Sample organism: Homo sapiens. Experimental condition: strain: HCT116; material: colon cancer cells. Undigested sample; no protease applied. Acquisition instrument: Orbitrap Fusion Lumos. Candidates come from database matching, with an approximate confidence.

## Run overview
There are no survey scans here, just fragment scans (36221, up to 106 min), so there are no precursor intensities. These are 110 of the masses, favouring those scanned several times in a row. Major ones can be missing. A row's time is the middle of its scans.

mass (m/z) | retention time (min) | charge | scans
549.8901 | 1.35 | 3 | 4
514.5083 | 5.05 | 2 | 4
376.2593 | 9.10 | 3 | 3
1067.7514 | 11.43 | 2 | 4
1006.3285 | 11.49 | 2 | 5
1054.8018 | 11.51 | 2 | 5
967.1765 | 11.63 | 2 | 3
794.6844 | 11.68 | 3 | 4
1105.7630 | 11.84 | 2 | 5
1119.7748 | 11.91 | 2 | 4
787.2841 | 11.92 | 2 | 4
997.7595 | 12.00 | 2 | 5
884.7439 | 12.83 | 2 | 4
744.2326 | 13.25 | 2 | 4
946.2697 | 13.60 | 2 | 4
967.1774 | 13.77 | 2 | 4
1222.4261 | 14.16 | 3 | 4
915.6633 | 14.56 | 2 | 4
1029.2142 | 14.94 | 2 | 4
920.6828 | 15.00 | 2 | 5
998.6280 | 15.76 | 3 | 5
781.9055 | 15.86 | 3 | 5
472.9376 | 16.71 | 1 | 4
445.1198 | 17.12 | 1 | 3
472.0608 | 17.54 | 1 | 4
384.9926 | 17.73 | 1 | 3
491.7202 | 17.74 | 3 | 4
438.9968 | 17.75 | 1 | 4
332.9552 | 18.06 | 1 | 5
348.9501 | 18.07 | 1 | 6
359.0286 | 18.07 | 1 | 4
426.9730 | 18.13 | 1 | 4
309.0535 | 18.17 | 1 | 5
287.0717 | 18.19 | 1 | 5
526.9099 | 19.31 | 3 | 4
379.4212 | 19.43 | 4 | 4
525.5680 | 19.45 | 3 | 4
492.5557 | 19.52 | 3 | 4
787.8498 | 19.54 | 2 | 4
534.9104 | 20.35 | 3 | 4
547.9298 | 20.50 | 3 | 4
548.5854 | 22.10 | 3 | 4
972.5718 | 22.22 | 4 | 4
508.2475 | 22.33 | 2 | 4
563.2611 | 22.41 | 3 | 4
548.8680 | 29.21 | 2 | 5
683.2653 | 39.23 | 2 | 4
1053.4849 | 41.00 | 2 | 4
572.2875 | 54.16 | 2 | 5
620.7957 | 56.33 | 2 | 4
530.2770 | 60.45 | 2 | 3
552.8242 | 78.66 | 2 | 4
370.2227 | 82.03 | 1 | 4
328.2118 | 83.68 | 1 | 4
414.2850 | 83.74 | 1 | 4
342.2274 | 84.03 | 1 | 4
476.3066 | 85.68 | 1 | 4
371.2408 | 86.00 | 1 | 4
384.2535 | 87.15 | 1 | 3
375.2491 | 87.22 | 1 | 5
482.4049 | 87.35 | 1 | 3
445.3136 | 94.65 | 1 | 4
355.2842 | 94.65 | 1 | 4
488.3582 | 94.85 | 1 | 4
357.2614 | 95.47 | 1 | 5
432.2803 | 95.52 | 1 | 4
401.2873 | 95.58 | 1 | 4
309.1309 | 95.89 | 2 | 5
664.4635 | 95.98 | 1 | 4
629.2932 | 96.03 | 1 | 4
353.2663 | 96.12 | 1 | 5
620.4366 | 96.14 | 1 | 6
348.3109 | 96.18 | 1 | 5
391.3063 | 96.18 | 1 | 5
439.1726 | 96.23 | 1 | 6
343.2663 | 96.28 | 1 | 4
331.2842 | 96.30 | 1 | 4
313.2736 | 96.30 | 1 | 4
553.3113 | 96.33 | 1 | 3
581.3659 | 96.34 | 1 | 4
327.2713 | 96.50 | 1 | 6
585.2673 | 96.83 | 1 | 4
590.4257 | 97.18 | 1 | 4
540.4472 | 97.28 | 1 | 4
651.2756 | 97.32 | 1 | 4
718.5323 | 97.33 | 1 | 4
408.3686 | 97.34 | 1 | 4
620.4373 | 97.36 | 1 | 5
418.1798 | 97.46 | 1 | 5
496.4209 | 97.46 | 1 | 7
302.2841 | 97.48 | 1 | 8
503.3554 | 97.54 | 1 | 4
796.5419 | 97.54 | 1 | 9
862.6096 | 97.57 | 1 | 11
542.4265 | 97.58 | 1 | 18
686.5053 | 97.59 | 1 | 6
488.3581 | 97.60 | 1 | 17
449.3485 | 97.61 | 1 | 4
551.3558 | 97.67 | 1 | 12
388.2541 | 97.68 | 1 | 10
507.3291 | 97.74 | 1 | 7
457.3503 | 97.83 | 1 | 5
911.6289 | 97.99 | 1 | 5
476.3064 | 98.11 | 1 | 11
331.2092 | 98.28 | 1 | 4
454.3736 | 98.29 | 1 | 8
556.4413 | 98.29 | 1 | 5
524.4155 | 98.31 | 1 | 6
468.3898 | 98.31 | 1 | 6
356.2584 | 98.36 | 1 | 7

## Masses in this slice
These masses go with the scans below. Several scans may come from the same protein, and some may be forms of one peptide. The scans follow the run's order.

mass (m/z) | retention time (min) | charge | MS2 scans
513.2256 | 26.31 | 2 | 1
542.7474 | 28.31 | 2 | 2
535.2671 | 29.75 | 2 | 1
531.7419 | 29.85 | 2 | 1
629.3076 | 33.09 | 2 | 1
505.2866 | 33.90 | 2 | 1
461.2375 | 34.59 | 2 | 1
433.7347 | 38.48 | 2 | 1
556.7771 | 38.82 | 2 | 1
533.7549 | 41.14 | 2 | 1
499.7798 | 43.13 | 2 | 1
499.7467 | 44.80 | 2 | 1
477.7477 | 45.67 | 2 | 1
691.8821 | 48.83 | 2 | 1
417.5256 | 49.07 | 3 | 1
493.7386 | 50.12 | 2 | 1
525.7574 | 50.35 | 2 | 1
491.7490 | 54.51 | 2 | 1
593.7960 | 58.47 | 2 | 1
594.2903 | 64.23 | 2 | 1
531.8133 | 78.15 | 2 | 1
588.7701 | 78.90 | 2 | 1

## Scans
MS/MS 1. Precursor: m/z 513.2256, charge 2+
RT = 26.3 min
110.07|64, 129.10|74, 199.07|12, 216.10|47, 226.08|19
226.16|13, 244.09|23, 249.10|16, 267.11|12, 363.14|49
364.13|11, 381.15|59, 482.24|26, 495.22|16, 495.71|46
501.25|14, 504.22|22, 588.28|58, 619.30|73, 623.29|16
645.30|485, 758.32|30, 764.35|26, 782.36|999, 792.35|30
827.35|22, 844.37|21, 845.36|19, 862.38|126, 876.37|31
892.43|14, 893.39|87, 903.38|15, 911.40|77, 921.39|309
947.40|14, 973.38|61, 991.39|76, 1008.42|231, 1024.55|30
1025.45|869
Peak assignments: 501.25 -> y3 +YRY, 588.28 -> y4 +S, 645.30 -> y5 +G, 782.36 -> y6 +H, 911.40 -> y7 +E, 244.09 -> b2 +NE, 381.15 -> b3 +H, 844.37 -> b7, 764.35 -> y6-H2O, 893.39 -> y7-H2O, 226.08 -> b2-H2O, 363.14 -> b3-H2O, 364.13 -> b3-NH3, 827.35 -> b7-NH3, 216.10 -> a2, 504.22 -> precursor-H2O++, 1025.45 -> precursor, 249.10 -> internal EH-H2O, 267.11 -> internal EH, 110.07 -> imm(H)
Peptide candidates:
1. NEHGSYRY - 0.99

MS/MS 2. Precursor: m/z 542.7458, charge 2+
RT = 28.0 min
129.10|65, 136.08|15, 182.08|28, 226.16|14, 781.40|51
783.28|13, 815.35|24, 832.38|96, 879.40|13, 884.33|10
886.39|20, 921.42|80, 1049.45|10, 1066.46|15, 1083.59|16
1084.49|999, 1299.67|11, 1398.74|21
Peak assignments: 182.08 -> y1 +Y, 781.40 -> y6, 832.38 -> b7, 879.40 -> y7-NH3, 815.35 -> b7-NH3, 886.39 -> b8-NH3, 1084.49 -> precursor, 136.08 -> imm(Y)
Peptide candidates:
1. GMDRRTDAY - 0.90

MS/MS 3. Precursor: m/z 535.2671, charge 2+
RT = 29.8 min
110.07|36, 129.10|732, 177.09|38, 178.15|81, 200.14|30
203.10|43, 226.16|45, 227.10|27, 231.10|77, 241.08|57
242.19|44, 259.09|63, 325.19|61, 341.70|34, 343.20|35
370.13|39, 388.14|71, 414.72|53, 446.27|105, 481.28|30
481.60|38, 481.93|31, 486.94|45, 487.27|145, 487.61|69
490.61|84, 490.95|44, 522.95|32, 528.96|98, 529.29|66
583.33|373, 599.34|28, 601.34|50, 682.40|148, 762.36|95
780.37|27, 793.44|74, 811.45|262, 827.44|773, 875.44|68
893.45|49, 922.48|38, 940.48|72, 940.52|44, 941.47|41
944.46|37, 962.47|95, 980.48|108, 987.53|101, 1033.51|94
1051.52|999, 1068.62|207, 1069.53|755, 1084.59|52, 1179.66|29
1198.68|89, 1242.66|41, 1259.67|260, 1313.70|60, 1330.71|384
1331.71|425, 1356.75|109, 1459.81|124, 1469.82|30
Peak assignments: 177.09 -> y2 +SA, 446.27 -> y4 +RL, 583.33 -> y5 +H, 682.40 -> y6 +V, 341.70 -> y6++, 811.45 -> y7 +E, 940.48 -> y8 +E, 259.09 -> b2 +EE, 388.14 -> b3 +E, 780.37 -> b6 +VHR, 893.45 -> b7 +L, 980.48 -> b8 +S, 793.44 -> y7-H2O, 922.48 -> y8-H2O, 241.08 -> b2-H2O, 370.13 -> b3-H2O, 762.36 -> b6-H2O, 875.44 -> b7-H2O, 962.47 -> b8-H2O, 231.10 -> a2, 1069.53 -> precursor, 110.07 -> imm(H)
Peptide candidates:
1. EEEVHRLSA - 0.99

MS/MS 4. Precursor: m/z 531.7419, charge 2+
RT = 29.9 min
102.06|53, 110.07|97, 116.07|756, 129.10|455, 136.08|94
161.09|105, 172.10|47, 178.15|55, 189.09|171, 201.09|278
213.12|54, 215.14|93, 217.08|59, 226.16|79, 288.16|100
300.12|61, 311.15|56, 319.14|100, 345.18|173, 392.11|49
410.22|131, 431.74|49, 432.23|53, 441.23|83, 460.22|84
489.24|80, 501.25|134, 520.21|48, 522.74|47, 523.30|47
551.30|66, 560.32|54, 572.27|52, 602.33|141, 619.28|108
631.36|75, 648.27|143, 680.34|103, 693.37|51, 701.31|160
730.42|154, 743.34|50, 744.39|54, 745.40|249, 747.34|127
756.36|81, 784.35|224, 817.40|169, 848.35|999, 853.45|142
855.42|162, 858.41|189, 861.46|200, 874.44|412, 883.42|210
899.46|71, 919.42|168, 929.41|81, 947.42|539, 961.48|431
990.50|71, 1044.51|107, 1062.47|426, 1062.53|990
Peak assignments: 116.07 -> y1 +P, 215.14 -> y2 +V, 201.09 -> b2 +AE, 572.27 -> b5 +QKD, 701.31 -> b6 +E, 848.35 -> b7 +M(ox), 947.42 -> b8 +V, 784.35 -> b7-CH4SO, 883.42 -> b8-CH4SO, 929.41 -> b8-H2O, 919.42 -> a8, 522.74 -> precursor-H2O++, 392.11 -> internal DEM(ox), 520.21 -> internal KDEM(ox), 102.06 -> imm(E)
Peptide candidates:
1. AEQKDEM(ox)VP - 0.99

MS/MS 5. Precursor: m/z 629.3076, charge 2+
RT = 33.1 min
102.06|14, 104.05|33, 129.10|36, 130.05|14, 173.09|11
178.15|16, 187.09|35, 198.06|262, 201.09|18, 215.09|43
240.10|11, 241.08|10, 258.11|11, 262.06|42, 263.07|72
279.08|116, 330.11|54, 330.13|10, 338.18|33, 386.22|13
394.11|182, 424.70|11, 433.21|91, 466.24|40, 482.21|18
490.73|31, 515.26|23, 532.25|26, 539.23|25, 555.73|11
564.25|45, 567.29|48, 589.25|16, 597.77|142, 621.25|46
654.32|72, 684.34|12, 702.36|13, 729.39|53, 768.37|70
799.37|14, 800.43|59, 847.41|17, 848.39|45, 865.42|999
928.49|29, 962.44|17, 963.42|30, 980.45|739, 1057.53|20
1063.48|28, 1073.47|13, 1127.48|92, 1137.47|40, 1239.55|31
Peak assignments: 386.22 -> y3 +RNP, 515.26 -> y4 +E, 729.39 -> y6 +TI, 800.43 -> y7 +A, 928.49 -> y8 +Q, 1057.53 -> y9 +E, 201.09 -> b2 +AE, 330.13 -> b3 +E, 173.09 -> a2, 102.06 -> imm(E)
Peptide candidates:
1. AEEQATIERNP - 0.90
Probable second peptide in the scan: MM(ox)DPNSTQRY, 2+, precursor 629.76. Ions: 279.08 -> b2, 338.18 -> y2, 394.11 -> b3, 466.24 -> y3, 567.29 -> y4, 654.32 -> y5, 768.37 -> y6, 865.42 -> y7, 980.45 -> y8, 1127.48 -> y9

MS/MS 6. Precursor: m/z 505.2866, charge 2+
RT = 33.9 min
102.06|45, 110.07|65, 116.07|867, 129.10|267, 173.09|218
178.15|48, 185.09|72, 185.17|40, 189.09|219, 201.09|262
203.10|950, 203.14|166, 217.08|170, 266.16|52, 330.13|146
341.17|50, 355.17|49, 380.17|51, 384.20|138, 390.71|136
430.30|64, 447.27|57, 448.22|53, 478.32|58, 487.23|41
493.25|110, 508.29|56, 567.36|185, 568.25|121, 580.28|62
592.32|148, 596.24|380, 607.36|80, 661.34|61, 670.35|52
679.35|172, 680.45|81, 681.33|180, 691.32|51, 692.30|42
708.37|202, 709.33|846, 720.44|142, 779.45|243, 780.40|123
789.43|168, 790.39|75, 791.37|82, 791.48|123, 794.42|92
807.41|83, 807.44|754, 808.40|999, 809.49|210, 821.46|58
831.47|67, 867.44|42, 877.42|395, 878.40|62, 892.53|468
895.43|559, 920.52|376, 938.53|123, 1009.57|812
Peak assignments: 203.14 -> y2 +IA, 430.30 -> y4 +KV, 567.36 -> y5 +H, 680.45 -> y6 +L, 809.49 -> y7 +E, 938.53 -> y8 +E, 201.09 -> b2 +AE, 330.13 -> b3 +E, 580.28 -> b5 +LH, 708.37 -> b6 +K, 807.44 -> b7 +V, 920.52 -> b8 +I, 791.48 -> y7-H2O, 789.43 -> b7-H2O, 173.09 -> a2, 779.45 -> a7, 892.53 -> a8, 1009.57 -> precursor, 478.32 -> internal LHKV, 508.29 -> internal ELHK, 102.06 -> imm(E), 110.07 -> imm(H)
Peptide candidates:
1. AEELHKVIA - 0.99
Probable second peptide in the scan: SENQHLVSP, 2+, precursor 505.75. Ions: 116.07 -> y1, 203.10 -> y2, 217.08 -> b2, 596.24 -> b5, 709.33 -> b6, 794.42 -> y7, 808.40 -> b7, 895.43 -> b8

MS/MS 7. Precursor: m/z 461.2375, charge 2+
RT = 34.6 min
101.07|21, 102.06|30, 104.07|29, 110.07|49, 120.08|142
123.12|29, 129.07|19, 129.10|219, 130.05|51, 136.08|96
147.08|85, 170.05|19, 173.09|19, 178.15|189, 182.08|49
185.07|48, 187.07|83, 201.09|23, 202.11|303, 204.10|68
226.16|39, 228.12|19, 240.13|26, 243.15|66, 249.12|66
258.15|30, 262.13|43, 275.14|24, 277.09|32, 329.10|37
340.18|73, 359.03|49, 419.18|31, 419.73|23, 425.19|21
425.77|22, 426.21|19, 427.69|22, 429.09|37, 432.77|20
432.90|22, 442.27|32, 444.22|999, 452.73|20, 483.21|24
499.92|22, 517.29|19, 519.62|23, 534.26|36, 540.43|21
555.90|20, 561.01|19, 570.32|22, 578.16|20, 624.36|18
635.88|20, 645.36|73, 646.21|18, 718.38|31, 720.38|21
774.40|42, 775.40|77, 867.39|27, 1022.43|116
Peak assignments: 147.08 -> y1 +Q, 204.10 -> y2 +G, 275.14 -> y3 +A, 645.36 -> y6 +KEL, 774.40 -> y7 +E, 534.26 -> b4, 718.38 -> b6 +LA, 775.40 -> b7 +G, 129.07 -> y1-H2O, 130.05 -> y1-NH3, 187.07 -> y2-NH3, 249.12 -> a2, 452.73 -> precursor-NH3++, 101.07 -> imm(Q), 102.06 -> imm(E), 120.08 -> imm(F)
Peptide candidates:
1. FEKELAGQ - 0.99

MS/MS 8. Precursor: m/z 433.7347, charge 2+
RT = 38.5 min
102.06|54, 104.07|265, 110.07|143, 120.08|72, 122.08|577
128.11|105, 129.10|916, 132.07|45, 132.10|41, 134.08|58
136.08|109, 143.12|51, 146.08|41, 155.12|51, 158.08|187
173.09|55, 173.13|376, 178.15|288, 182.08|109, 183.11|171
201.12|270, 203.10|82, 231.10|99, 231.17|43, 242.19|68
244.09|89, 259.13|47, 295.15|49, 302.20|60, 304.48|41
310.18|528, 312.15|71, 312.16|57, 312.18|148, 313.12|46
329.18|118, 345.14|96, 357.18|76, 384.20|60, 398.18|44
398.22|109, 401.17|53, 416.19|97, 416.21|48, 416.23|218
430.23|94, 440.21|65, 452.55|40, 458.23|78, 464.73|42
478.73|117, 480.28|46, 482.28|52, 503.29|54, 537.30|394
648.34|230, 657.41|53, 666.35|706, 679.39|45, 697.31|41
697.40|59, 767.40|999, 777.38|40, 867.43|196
Peak assignments: 182.08 -> y1 +Y, 310.18 -> y2 +K, 480.28 -> y4 +GI, 537.30 -> y5 +G, 666.35 -> y6 +E, 767.40 -> y7 +T, 384.20 -> y7++, 201.12 -> b2 +VT, 648.34 -> y6-H2O, 183.11 -> b2-H2O, 312.16 -> b3-H2O, 173.13 -> a2, 203.10 -> internal TE-CO, 231.10 -> internal TE, 242.19 -> internal IK, 244.09 -> internal EGG, 345.14 -> internal TEGG, 357.18 -> internal EGGI, 102.06 -> imm(E), 136.08 -> imm(Y)
Peptide candidates:
1. VTEGGIKY - 0.99

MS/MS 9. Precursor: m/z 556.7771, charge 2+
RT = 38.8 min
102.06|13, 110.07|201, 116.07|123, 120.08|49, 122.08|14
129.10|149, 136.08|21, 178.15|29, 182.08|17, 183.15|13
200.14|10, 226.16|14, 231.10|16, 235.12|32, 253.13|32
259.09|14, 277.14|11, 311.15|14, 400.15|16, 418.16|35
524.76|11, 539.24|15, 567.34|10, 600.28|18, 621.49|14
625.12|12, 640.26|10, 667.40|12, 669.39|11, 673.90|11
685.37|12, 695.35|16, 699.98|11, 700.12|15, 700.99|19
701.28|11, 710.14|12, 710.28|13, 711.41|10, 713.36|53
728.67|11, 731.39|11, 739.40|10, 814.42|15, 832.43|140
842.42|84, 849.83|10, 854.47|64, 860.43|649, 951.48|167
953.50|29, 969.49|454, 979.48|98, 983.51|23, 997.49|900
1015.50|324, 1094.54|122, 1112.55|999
Peak assignments: 116.07 -> y1 +P, 253.13 -> y2 +H, 669.39 -> y5 +RLF, 854.47 -> y7 +NA, 983.51 -> y8 +E, 259.09 -> b2 +EE, 600.28 -> b5 +NAR, 713.36 -> b6 +L, 860.43 -> b7 +F, 997.49 -> b8 +H, 235.12 -> y2-H2O, 695.35 -> b6-H2O, 842.42 -> b7-H2O, 979.48 -> b8-H2O, 102.06 -> a1, 231.10 -> a2, 685.37 -> a6, 832.43 -> a7, 969.49 -> a8, 1112.55 -> precursor, 110.07 -> imm(H), 120.08 -> imm(F)
Peptide candidates:
1. EENARLFHP - 0.99

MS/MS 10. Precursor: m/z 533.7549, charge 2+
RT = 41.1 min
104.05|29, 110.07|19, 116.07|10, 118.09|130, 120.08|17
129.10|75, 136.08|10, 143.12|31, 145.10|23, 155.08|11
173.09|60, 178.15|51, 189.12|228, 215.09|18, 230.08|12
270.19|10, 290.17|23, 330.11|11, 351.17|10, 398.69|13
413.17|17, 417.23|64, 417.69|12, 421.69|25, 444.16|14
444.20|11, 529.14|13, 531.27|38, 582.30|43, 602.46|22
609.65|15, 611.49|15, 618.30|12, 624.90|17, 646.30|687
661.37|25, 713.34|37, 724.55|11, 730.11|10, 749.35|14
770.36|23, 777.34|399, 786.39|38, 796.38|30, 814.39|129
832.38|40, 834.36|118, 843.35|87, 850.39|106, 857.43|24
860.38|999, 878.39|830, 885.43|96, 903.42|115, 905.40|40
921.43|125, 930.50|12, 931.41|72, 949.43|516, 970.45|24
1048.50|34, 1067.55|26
Peak assignments: 118.09 -> y1 +V, 189.12 -> y2 +A, 290.17 -> y3 +T, 270.19 -> b2 +RL, 417.23 -> b3 +M(ox), 531.27 -> b4 +N, 646.30 -> b5 +D, 777.34 -> b6 +M, 878.39 -> b7 +T, 949.43 -> b8 +A, 582.30 -> b5-CH4SO, 713.34 -> b6-CH4SO, 814.39 -> b7-CH4SO, 860.38 -> b7-H2O, 885.43 -> b8-CH4SO, 931.41 -> b8-H2O, 618.30 -> a5, 749.35 -> a6, 850.39 -> a7, 921.43 -> a8, 145.10 -> internal TA-CO, 155.08 -> internal TA-H2O, 173.09 -> internal TA, 230.08 -> internal ND, 104.05 -> imm(M)
Peptide candidates:
1. RLM(ox)NDMTAV - 0.99

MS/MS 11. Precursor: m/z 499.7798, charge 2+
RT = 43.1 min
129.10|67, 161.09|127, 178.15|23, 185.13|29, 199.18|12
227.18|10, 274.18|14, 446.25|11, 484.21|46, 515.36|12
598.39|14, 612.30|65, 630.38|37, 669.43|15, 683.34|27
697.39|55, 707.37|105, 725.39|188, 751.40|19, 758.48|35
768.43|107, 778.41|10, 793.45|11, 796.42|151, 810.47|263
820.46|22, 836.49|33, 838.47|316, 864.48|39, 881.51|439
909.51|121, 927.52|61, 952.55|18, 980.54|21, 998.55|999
Peak assignments: 161.09 -> y2 +AA, 274.18 -> y3 +L, 515.36 -> y5 +KL, 630.38 -> y6 +D, 758.48 -> y7 +K, 484.21 -> b4, 612.30 -> b5 +K, 725.39 -> b6 +L, 838.47 -> b7 +L, 909.51 -> b8 +A, 707.37 -> b6-H2O, 820.46 -> b7-H2O, 446.25 -> b8-H2O++, 697.39 -> a6, 810.47 -> a7, 881.51 -> a8, 998.55 -> precursor
Peptide candidates:
1. (pyro)-QEKDKLLAA - 0.99

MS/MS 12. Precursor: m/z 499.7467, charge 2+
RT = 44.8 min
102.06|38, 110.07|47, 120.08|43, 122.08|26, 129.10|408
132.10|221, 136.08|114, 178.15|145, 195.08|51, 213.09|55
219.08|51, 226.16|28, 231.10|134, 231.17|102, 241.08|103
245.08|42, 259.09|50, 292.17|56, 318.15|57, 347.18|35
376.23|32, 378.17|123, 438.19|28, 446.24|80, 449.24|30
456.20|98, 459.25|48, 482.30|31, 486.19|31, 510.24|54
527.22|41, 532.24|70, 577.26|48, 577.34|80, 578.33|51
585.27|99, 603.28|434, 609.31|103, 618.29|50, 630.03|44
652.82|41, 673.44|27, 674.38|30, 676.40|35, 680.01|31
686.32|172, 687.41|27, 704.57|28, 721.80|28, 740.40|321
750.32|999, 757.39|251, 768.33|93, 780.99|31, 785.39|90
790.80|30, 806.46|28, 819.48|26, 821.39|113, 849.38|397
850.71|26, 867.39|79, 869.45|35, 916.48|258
Peak assignments: 132.10 -> y1 +L, 231.17 -> y2 +V, 449.24 -> y4 +AM(ox), 577.34 -> y5 +K, 740.40 -> y6 +Y, 869.45 -> y7 +E, 259.09 -> b2 +EE, 768.33 -> b6, 867.39 -> b7 +V, 676.40 -> y6-CH4SO, 241.08 -> b2-H2O, 532.24 -> b4-H2O, 603.28 -> b5-H2O, 750.32 -> b6-H2O, 849.38 -> b7-H2O, 102.06 -> a1, 231.10 -> a2, 219.08 -> internal AM(ox), 292.17 -> internal YK, 318.15 -> internal AM(ox)V, 347.18 -> internal KAM(ox), 446.24 -> internal KAM(ox)V, 510.24 -> internal YKAM(ox), 136.08 -> imm(Y)
Peptide candidates:
1. EEYKAM(ox)VL - 0.99

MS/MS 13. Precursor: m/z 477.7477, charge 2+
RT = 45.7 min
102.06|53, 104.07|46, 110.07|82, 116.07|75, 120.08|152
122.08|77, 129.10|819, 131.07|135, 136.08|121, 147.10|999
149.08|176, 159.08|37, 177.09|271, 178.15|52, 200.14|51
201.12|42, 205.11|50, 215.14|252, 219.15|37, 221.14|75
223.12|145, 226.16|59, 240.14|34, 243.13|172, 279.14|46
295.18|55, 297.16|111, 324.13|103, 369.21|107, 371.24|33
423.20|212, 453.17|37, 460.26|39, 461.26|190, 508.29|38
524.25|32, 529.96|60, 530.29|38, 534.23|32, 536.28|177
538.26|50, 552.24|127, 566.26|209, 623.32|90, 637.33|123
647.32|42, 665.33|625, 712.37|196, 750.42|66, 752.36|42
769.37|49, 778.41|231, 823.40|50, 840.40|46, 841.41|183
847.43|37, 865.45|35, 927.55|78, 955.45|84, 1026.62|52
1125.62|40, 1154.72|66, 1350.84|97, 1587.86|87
Peak assignments: 177.09 -> y2 +SA, 712.37 -> y7, 841.41 -> y8 +E, 243.13 -> b2 +LE, 566.26 -> b5 +ADH, 665.33 -> b6 +V, 778.41 -> b7 +I, 865.45 -> b8 +S, 159.08 -> y2-H2O, 508.29 -> y5-H2O, 623.32 -> y6-H2O, 823.40 -> y8-H2O, 647.32 -> b6-H2O, 847.43 -> b8-H2O, 215.14 -> a2, 538.26 -> a5, 637.33 -> a6, 750.42 -> a7, 324.13 -> internal ADH, 423.20 -> internal ADHV, 453.17 -> internal EADH, 102.06 -> imm(E), 110.07 -> imm(H)
Peptide candidates:
1. LEADHVISA - 0.99

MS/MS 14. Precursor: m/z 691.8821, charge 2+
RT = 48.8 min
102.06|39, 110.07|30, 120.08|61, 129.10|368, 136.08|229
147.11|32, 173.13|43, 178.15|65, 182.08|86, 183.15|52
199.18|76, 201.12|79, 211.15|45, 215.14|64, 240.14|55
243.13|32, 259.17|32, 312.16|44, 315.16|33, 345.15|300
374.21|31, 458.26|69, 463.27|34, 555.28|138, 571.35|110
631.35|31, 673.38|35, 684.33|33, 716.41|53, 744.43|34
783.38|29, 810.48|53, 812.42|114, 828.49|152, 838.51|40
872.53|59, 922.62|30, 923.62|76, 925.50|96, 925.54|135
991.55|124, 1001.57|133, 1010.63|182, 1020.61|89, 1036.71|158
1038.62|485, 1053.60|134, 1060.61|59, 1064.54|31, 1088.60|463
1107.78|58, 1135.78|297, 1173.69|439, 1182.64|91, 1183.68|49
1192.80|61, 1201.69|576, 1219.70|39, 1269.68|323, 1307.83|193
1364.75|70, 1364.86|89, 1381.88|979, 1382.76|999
Peak assignments: 182.08 -> y1 +Y, 345.15 -> y2 +Y, 555.28 -> y4 +PL, 684.33 -> y5 +E, 812.42 -> y6 +K, 925.50 -> y7 +I, 1053.60 -> y8 +K, 1182.64 -> y9 +E, 1269.68 -> y10 +S, 201.12 -> b2 +IS, 458.26 -> b4 +EK, 571.35 -> b5 +I, 828.49 -> b7 +KE, 925.54 -> b8 +P, 463.27 -> b8++, 1038.62 -> b9 +L, 1201.69 -> b10 +Y, 312.16 -> b3-H2O, 810.48 -> b7-H2O, 1020.61 -> b9-H2O, 1183.68 -> b10-H2O, 173.13 -> a2, 1010.63 -> a9, 1173.69 -> a10, 1382.76 -> precursor, 374.21 -> internal PLY, 102.06 -> imm(E), 136.08 -> imm(Y)
Peptide candidates:
1. ISEKIKEPLYY - 0.99

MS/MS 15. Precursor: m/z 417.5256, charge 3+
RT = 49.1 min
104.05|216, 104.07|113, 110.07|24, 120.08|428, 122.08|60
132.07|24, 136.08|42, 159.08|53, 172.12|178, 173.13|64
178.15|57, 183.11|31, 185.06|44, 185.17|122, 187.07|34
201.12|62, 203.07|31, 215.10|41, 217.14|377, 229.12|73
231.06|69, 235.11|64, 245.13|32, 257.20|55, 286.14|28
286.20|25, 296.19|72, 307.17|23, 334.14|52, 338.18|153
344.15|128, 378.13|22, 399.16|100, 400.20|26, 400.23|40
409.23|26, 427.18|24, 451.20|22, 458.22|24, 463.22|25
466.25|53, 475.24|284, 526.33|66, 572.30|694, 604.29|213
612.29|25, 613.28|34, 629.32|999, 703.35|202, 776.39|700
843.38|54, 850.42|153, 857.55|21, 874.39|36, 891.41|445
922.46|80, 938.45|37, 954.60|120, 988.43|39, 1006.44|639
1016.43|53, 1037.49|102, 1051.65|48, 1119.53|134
Peak assignments: 338.18 -> y2 +RY, 475.24 -> y3 +H, 572.30 -> y4 +P, 629.32 -> y5 +G, 776.39 -> y6 +F, 891.41 -> y7 +D, 1006.44 -> y8 +D, 1119.53 -> y9 +L, 245.13 -> b2 +ML, 458.22 -> y3-NH3, 612.29 -> y5-NH3, 874.39 -> y7-NH3, 988.43 -> y8-H2O, 217.14 -> a2, 201.12 -> internal LD-CO, 203.07 -> internal DD-CO, 229.12 -> internal LD, 231.06 -> internal DD, 344.15 -> internal LDD, 378.13 -> internal DDF, 104.05 -> imm(M), 110.07 -> imm(H), 120.08 -> imm(F), 136.08 -> imm(Y)
Peptide candidates:
1. MLDDFGPHRY - 0.99

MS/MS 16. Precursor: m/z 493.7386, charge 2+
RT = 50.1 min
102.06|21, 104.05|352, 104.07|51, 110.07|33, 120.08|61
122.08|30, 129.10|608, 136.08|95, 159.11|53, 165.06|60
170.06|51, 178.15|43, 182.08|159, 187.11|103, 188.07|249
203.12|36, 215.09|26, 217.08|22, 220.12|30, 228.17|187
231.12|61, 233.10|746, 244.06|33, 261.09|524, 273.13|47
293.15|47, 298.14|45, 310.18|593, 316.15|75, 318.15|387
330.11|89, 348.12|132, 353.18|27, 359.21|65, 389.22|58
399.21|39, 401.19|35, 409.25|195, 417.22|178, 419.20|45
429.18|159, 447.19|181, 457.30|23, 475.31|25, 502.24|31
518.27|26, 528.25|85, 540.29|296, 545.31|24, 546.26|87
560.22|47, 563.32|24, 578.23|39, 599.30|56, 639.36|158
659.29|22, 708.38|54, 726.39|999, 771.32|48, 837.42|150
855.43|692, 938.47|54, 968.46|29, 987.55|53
Peak assignments: 182.08 -> y1 +Y, 310.18 -> y2 +K, 409.25 -> y3 +V, 540.29 -> y4 +M, 639.36 -> y5 +V, 726.39 -> y6 +S, 855.43 -> y7 +E, 261.09 -> b2 +ME, 348.12 -> b3 +S, 447.19 -> b4 +V, 578.23 -> b5 +M, 293.15 -> y2-NH3, 708.38 -> y6-H2O, 837.42 -> y7-H2O, 330.11 -> b3-H2O, 429.18 -> b4-H2O, 560.22 -> b5-H2O, 659.29 -> b6-H2O, 233.10 -> a2, 419.20 -> a4, 159.11 -> internal SV-CO, 187.11 -> internal SV, 203.12 -> internal VM-CO, 217.08 -> internal ES, 228.17 -> internal VK, 231.12 -> internal VM, 298.14 -> internal ESV-H2O, 316.15 -> internal ESV, 318.15 -> internal SVM, 359.21 -> internal MVK, 417.22 -> internal SVMV, 102.06 -> imm(E), 104.05 -> imm(M), 136.08 -> imm(Y)
Peptide candidates:
1. MESVMVKY - 0.99

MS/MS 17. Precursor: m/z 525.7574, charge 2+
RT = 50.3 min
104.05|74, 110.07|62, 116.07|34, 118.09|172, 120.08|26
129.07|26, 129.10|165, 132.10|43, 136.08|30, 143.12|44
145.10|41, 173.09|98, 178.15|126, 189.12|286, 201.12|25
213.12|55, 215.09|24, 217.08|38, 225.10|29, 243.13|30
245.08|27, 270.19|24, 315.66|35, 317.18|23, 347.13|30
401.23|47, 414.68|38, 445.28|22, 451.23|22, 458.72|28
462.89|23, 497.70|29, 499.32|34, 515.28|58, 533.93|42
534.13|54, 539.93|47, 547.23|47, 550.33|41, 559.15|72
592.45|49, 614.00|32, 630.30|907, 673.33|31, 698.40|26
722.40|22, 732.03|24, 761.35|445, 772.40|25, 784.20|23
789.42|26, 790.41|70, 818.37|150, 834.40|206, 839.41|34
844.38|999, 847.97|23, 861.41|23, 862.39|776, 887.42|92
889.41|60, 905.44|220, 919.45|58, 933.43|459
Relative to scan 10, this peptide measures about 16.00 Da lighter. Shared peaks include scan 10's b2, y1 and y2. Shifted by that mass: that scan's b3 to 401.23, b4 to 515.28, b5 to 630.30, b6 to 761.35, b7 to 862.39.
Peak assignments: 118.09 -> y1 +V, 189.12 -> y2 +A, 270.19 -> b2 +RL, 401.23 -> b3 +M, 515.28 -> b4 +N, 630.30 -> b5 +D, 315.66 -> b5++, 761.35 -> b6 +M, 862.39 -> b7 +T, 933.43 -> b8 +A, 844.38 -> b7-H2O, 834.40 -> a7, 905.44 -> a8, 145.10 -> internal TA-CO, 173.09 -> internal TA, 104.05 -> imm(M)
Peptide candidates:
1. RLMNDMTAV - 0.99

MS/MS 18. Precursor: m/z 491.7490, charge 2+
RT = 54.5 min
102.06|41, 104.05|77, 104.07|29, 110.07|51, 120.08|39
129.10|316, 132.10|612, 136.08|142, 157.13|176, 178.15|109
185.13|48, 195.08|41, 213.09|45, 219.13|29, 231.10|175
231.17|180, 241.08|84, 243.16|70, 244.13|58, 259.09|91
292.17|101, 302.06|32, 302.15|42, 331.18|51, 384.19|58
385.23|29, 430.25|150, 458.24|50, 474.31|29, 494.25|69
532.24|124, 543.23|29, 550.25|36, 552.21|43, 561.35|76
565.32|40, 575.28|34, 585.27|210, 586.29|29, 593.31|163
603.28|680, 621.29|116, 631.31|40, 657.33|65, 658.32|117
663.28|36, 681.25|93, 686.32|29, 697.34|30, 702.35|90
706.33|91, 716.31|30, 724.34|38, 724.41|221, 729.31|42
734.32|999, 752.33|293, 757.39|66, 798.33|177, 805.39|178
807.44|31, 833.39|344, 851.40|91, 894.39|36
Relative to scan 12, this peptide measures about 16.00 Da lighter. Shared peaks include that scan's b2, y1 and y2. Moved by the same mass: scan 12's b6 to 752.33, b7 to 851.40, y5 to 561.35, y6 to 724.41.
Peak assignments: 132.10 -> y1 +L, 231.17 -> y2 +V, 561.35 -> y5 +KAM, 724.41 -> y6 +Y, 259.09 -> b2 +EE, 550.25 -> b4 +YK, 621.29 -> b5 +A, 752.33 -> b6 +M, 851.40 -> b7 +V, 241.08 -> b2-H2O, 532.24 -> b4-H2O, 603.28 -> b5-H2O, 734.32 -> b6-H2O, 833.39 -> b7-H2O, 102.06 -> a1, 231.10 -> a2, 724.34 -> a6, 292.17 -> internal YK, 302.15 -> internal AMV, 331.18 -> internal KAM, 430.25 -> internal KAMV, 494.25 -> internal YKAM, 104.05 -> imm(M), 136.08 -> imm(Y)
Peptide candidates:
1. EEYKAMVL - 0.99

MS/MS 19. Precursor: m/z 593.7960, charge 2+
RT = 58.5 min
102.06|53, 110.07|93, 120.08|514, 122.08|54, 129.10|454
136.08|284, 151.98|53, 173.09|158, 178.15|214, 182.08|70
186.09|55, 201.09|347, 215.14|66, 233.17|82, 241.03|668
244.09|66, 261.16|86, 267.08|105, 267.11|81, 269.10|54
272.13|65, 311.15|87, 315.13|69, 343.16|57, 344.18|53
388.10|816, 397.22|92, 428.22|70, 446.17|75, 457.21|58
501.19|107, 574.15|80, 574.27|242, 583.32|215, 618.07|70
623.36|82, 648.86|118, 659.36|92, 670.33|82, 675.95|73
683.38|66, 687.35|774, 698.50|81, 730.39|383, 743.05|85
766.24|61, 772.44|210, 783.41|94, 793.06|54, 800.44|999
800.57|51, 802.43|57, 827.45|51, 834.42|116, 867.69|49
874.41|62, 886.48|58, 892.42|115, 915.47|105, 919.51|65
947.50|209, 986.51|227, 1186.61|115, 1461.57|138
Peak assignments: 397.22 -> y3 +LQH, 583.32 -> y5 +SV, 730.39 -> y6 +F, 915.47 -> y8 +NA, 986.51 -> y9 +A, 201.09 -> b2 +AE, 272.13 -> b3 +A, 457.21 -> b5 +NA, 267.11 -> y2-NH3, 783.41 -> y7-H2O, 173.09 -> a2, 315.13 -> internal EAN, 102.06 -> imm(E), 110.07 -> imm(H), 120.08 -> imm(F)
Peptide candidates:
1. AEANAFSVLQH - 0.99

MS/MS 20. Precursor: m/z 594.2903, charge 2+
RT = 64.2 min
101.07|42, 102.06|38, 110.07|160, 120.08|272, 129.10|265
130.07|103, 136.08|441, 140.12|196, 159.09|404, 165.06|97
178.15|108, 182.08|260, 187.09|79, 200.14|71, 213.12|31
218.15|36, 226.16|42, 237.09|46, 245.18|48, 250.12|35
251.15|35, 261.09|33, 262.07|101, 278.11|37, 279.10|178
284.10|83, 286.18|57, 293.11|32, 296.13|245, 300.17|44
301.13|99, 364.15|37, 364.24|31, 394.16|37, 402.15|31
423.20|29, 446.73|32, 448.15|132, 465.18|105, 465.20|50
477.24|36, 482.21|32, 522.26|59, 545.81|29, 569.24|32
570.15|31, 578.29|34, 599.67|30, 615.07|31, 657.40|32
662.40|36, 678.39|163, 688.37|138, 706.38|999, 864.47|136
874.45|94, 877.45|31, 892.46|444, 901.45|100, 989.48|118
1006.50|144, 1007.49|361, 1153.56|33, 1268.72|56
Peak assignments: 182.08 -> y1 +Y, 296.13 -> y2 +N, 482.21 -> y3 +W, 522.26 -> b4, 706.38 -> b6 +AL, 892.46 -> b7 +W, 446.73 -> b7++, 1006.50 -> b8 +N, 278.11 -> y2-H2O, 279.10 -> y2-NH3, 465.18 -> y3-NH3, 213.12 -> b2-NH3, 688.37 -> b6-H2O, 874.45 -> b7-H2O, 989.48 -> b8-NH3, 678.39 -> a6, 864.47 -> a7, 293.11 -> internal EY, 300.17 -> internal LW, 301.13 -> internal WN, 364.15 -> internal EYA, 394.16 -> internal TEY, 465.20 -> internal TEYA, 477.24 -> internal EYAL, 102.06 -> imm(E), 136.08 -> imm(Y), 159.09 -> imm(W)
Peptide candidates:
1. KTEYALWNY - 0.99

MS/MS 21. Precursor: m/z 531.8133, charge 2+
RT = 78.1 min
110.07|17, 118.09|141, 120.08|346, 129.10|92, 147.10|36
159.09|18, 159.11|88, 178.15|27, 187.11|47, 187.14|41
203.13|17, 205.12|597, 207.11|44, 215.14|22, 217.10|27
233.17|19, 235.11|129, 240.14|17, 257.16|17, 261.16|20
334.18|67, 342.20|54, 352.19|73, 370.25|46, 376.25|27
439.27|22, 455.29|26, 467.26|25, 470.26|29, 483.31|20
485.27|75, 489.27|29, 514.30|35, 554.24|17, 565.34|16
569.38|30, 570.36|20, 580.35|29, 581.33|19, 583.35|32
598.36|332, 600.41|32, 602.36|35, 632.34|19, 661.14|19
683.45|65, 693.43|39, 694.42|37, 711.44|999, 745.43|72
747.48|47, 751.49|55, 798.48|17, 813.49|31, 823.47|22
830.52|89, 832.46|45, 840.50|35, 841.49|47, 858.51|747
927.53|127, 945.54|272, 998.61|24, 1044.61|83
Peak assignments: 118.09 -> y1 +V, 205.12 -> y2 +S, 352.19 -> y3 +F, 257.16 -> b2 +KQ, 370.25 -> b3 +L, 485.27 -> b4 +D, 598.36 -> b5 +L, 711.44 -> b6 +L, 858.51 -> b7 +F, 945.54 -> b8 +S, 187.11 -> y2-H2O, 334.18 -> y3-H2O, 240.14 -> b2-NH3, 467.26 -> b4-H2O, 580.35 -> b5-H2O, 581.33 -> b5-NH3, 693.43 -> b6-H2O, 694.42 -> b6-NH3, 840.50 -> b7-H2O, 841.49 -> b7-NH3, 927.53 -> b8-H2O, 570.36 -> a5, 683.45 -> a6, 830.52 -> a7, 207.11 -> internal FS-CO, 217.10 -> internal FS-H2O, 233.17 -> internal LF-CO, 235.11 -> internal FS, 261.16 -> internal LF, 342.20 -> internal LDL, 455.29 -> internal LDLL, 470.26 -> internal QLDL, 489.27 -> internal DLLF, 120.08 -> imm(F)
Peptide candidates:
1. KQLDLLFSV - 0.99

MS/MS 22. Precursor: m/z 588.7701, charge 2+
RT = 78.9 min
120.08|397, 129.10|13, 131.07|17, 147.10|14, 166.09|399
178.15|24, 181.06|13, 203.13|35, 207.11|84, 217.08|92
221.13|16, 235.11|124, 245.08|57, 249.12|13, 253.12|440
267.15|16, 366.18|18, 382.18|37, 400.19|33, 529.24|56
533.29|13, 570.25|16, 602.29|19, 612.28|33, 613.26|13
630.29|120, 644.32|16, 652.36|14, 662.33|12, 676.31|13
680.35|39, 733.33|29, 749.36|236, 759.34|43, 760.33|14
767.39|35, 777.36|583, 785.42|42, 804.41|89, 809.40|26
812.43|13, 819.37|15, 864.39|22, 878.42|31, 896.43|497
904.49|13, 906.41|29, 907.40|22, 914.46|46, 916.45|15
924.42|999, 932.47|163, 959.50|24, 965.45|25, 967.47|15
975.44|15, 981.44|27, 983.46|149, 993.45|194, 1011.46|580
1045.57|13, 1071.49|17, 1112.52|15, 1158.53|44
Peak assignments: 166.09 -> y1 +F, 253.12 -> y2 +S, 400.19 -> y3 +F, 804.41 -> y6 +RTF, 932.47 -> y7 +Q, 245.08 -> b2 +DE, 529.24 -> b4 +QR, 630.29 -> b5 +T, 777.36 -> b6 +F, 924.42 -> b7 +F, 1011.46 -> b8 +S, 235.11 -> y2-H2O, 382.18 -> y3-H2O, 914.46 -> y7-H2O, 612.28 -> b5-H2O, 613.26 -> b5-NH3, 759.34 -> b6-H2O, 760.33 -> b6-NH3, 906.41 -> b7-H2O, 907.40 -> b7-NH3, 993.45 -> b8-H2O, 217.08 -> a2, 602.29 -> a5, 749.36 -> a6, 896.43 -> a7, 983.46 -> a8, 221.13 -> internal TF-CO, 249.12 -> internal TF, 533.29 -> internal QRTF, 120.08 -> imm(F)
Peptide candidates:
1. DEQRTFFSF - 0.99

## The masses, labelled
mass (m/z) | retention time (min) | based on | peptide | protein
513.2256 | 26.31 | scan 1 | NEHGSYRY | TSC2
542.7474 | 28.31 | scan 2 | GMDRRTDAY | TSC2
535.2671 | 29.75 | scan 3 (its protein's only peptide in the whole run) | EEEVHRLSA | GOLGB1 (rests on one peptide)
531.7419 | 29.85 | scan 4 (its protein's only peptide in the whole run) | AEQKDEM(ox)VP | RCC2 (rests on one peptide)
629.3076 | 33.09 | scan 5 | AEEQATIERNP | MRPS7
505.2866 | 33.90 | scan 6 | AEELHKVIA | KTN1
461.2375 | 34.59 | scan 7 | FEKELAGQ | LAD1
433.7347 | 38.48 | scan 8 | VTEGGIKY | POLR2A
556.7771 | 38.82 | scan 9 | EENARLFHP | SHMT1
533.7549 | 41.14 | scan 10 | RLM(ox)NDMTAV | HSPH1
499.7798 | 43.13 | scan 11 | (pyro)-QEKDKLLAA | KTN1
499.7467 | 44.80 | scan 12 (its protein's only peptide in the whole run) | EEYKAM(ox)VL | GGPS1 (or a close relative) (rests on one peptide)
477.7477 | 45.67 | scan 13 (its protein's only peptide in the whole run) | LEADHVISA | PPOX (rests on one peptide)
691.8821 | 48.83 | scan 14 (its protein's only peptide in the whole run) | ISEKIKEPLYY | NUDCD1 (rests on one peptide)
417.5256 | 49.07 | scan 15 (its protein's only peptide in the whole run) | MLDDFGPHRY | UROD (rests on one peptide)
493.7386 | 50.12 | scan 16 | MESVMVKY | POLR2A
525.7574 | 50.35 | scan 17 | RLMNDMTAV | HSPH1
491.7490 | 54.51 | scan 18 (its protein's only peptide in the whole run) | EEYKAMVL | GGPS1 (or a close relative) (rests on one peptide)
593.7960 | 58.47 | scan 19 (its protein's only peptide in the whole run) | AEANAFSVLQH | UQCRC2 (rests on one peptide)
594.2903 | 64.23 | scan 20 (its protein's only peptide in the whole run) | KTEYALWNY | RIC1 (rests on one peptide)
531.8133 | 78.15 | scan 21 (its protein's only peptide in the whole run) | KQLDLLFSV | CDCP1 (rests on one peptide)
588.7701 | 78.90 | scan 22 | DEQRTFFSF | GARS1

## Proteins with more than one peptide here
- Scans 1 and 2: 2 peptides of Tuberin (TSC2, P49815). These scans cover residues 1325-1333 and 1564-1571 of its 1807 residues.
- Scans 6 and 11: 2 peptides of Kinectin (KTN1, Q86UP2). These scans cover residues 335-343 and 602-610 of its 1357 residues.
- Scans 8 and 16: 2 peptides of DNA-directed RNA polymerase II subunit RPB1 (POLR2A, P24928). These scans cover residues 36-43 and 868-875 of its 1970 residues.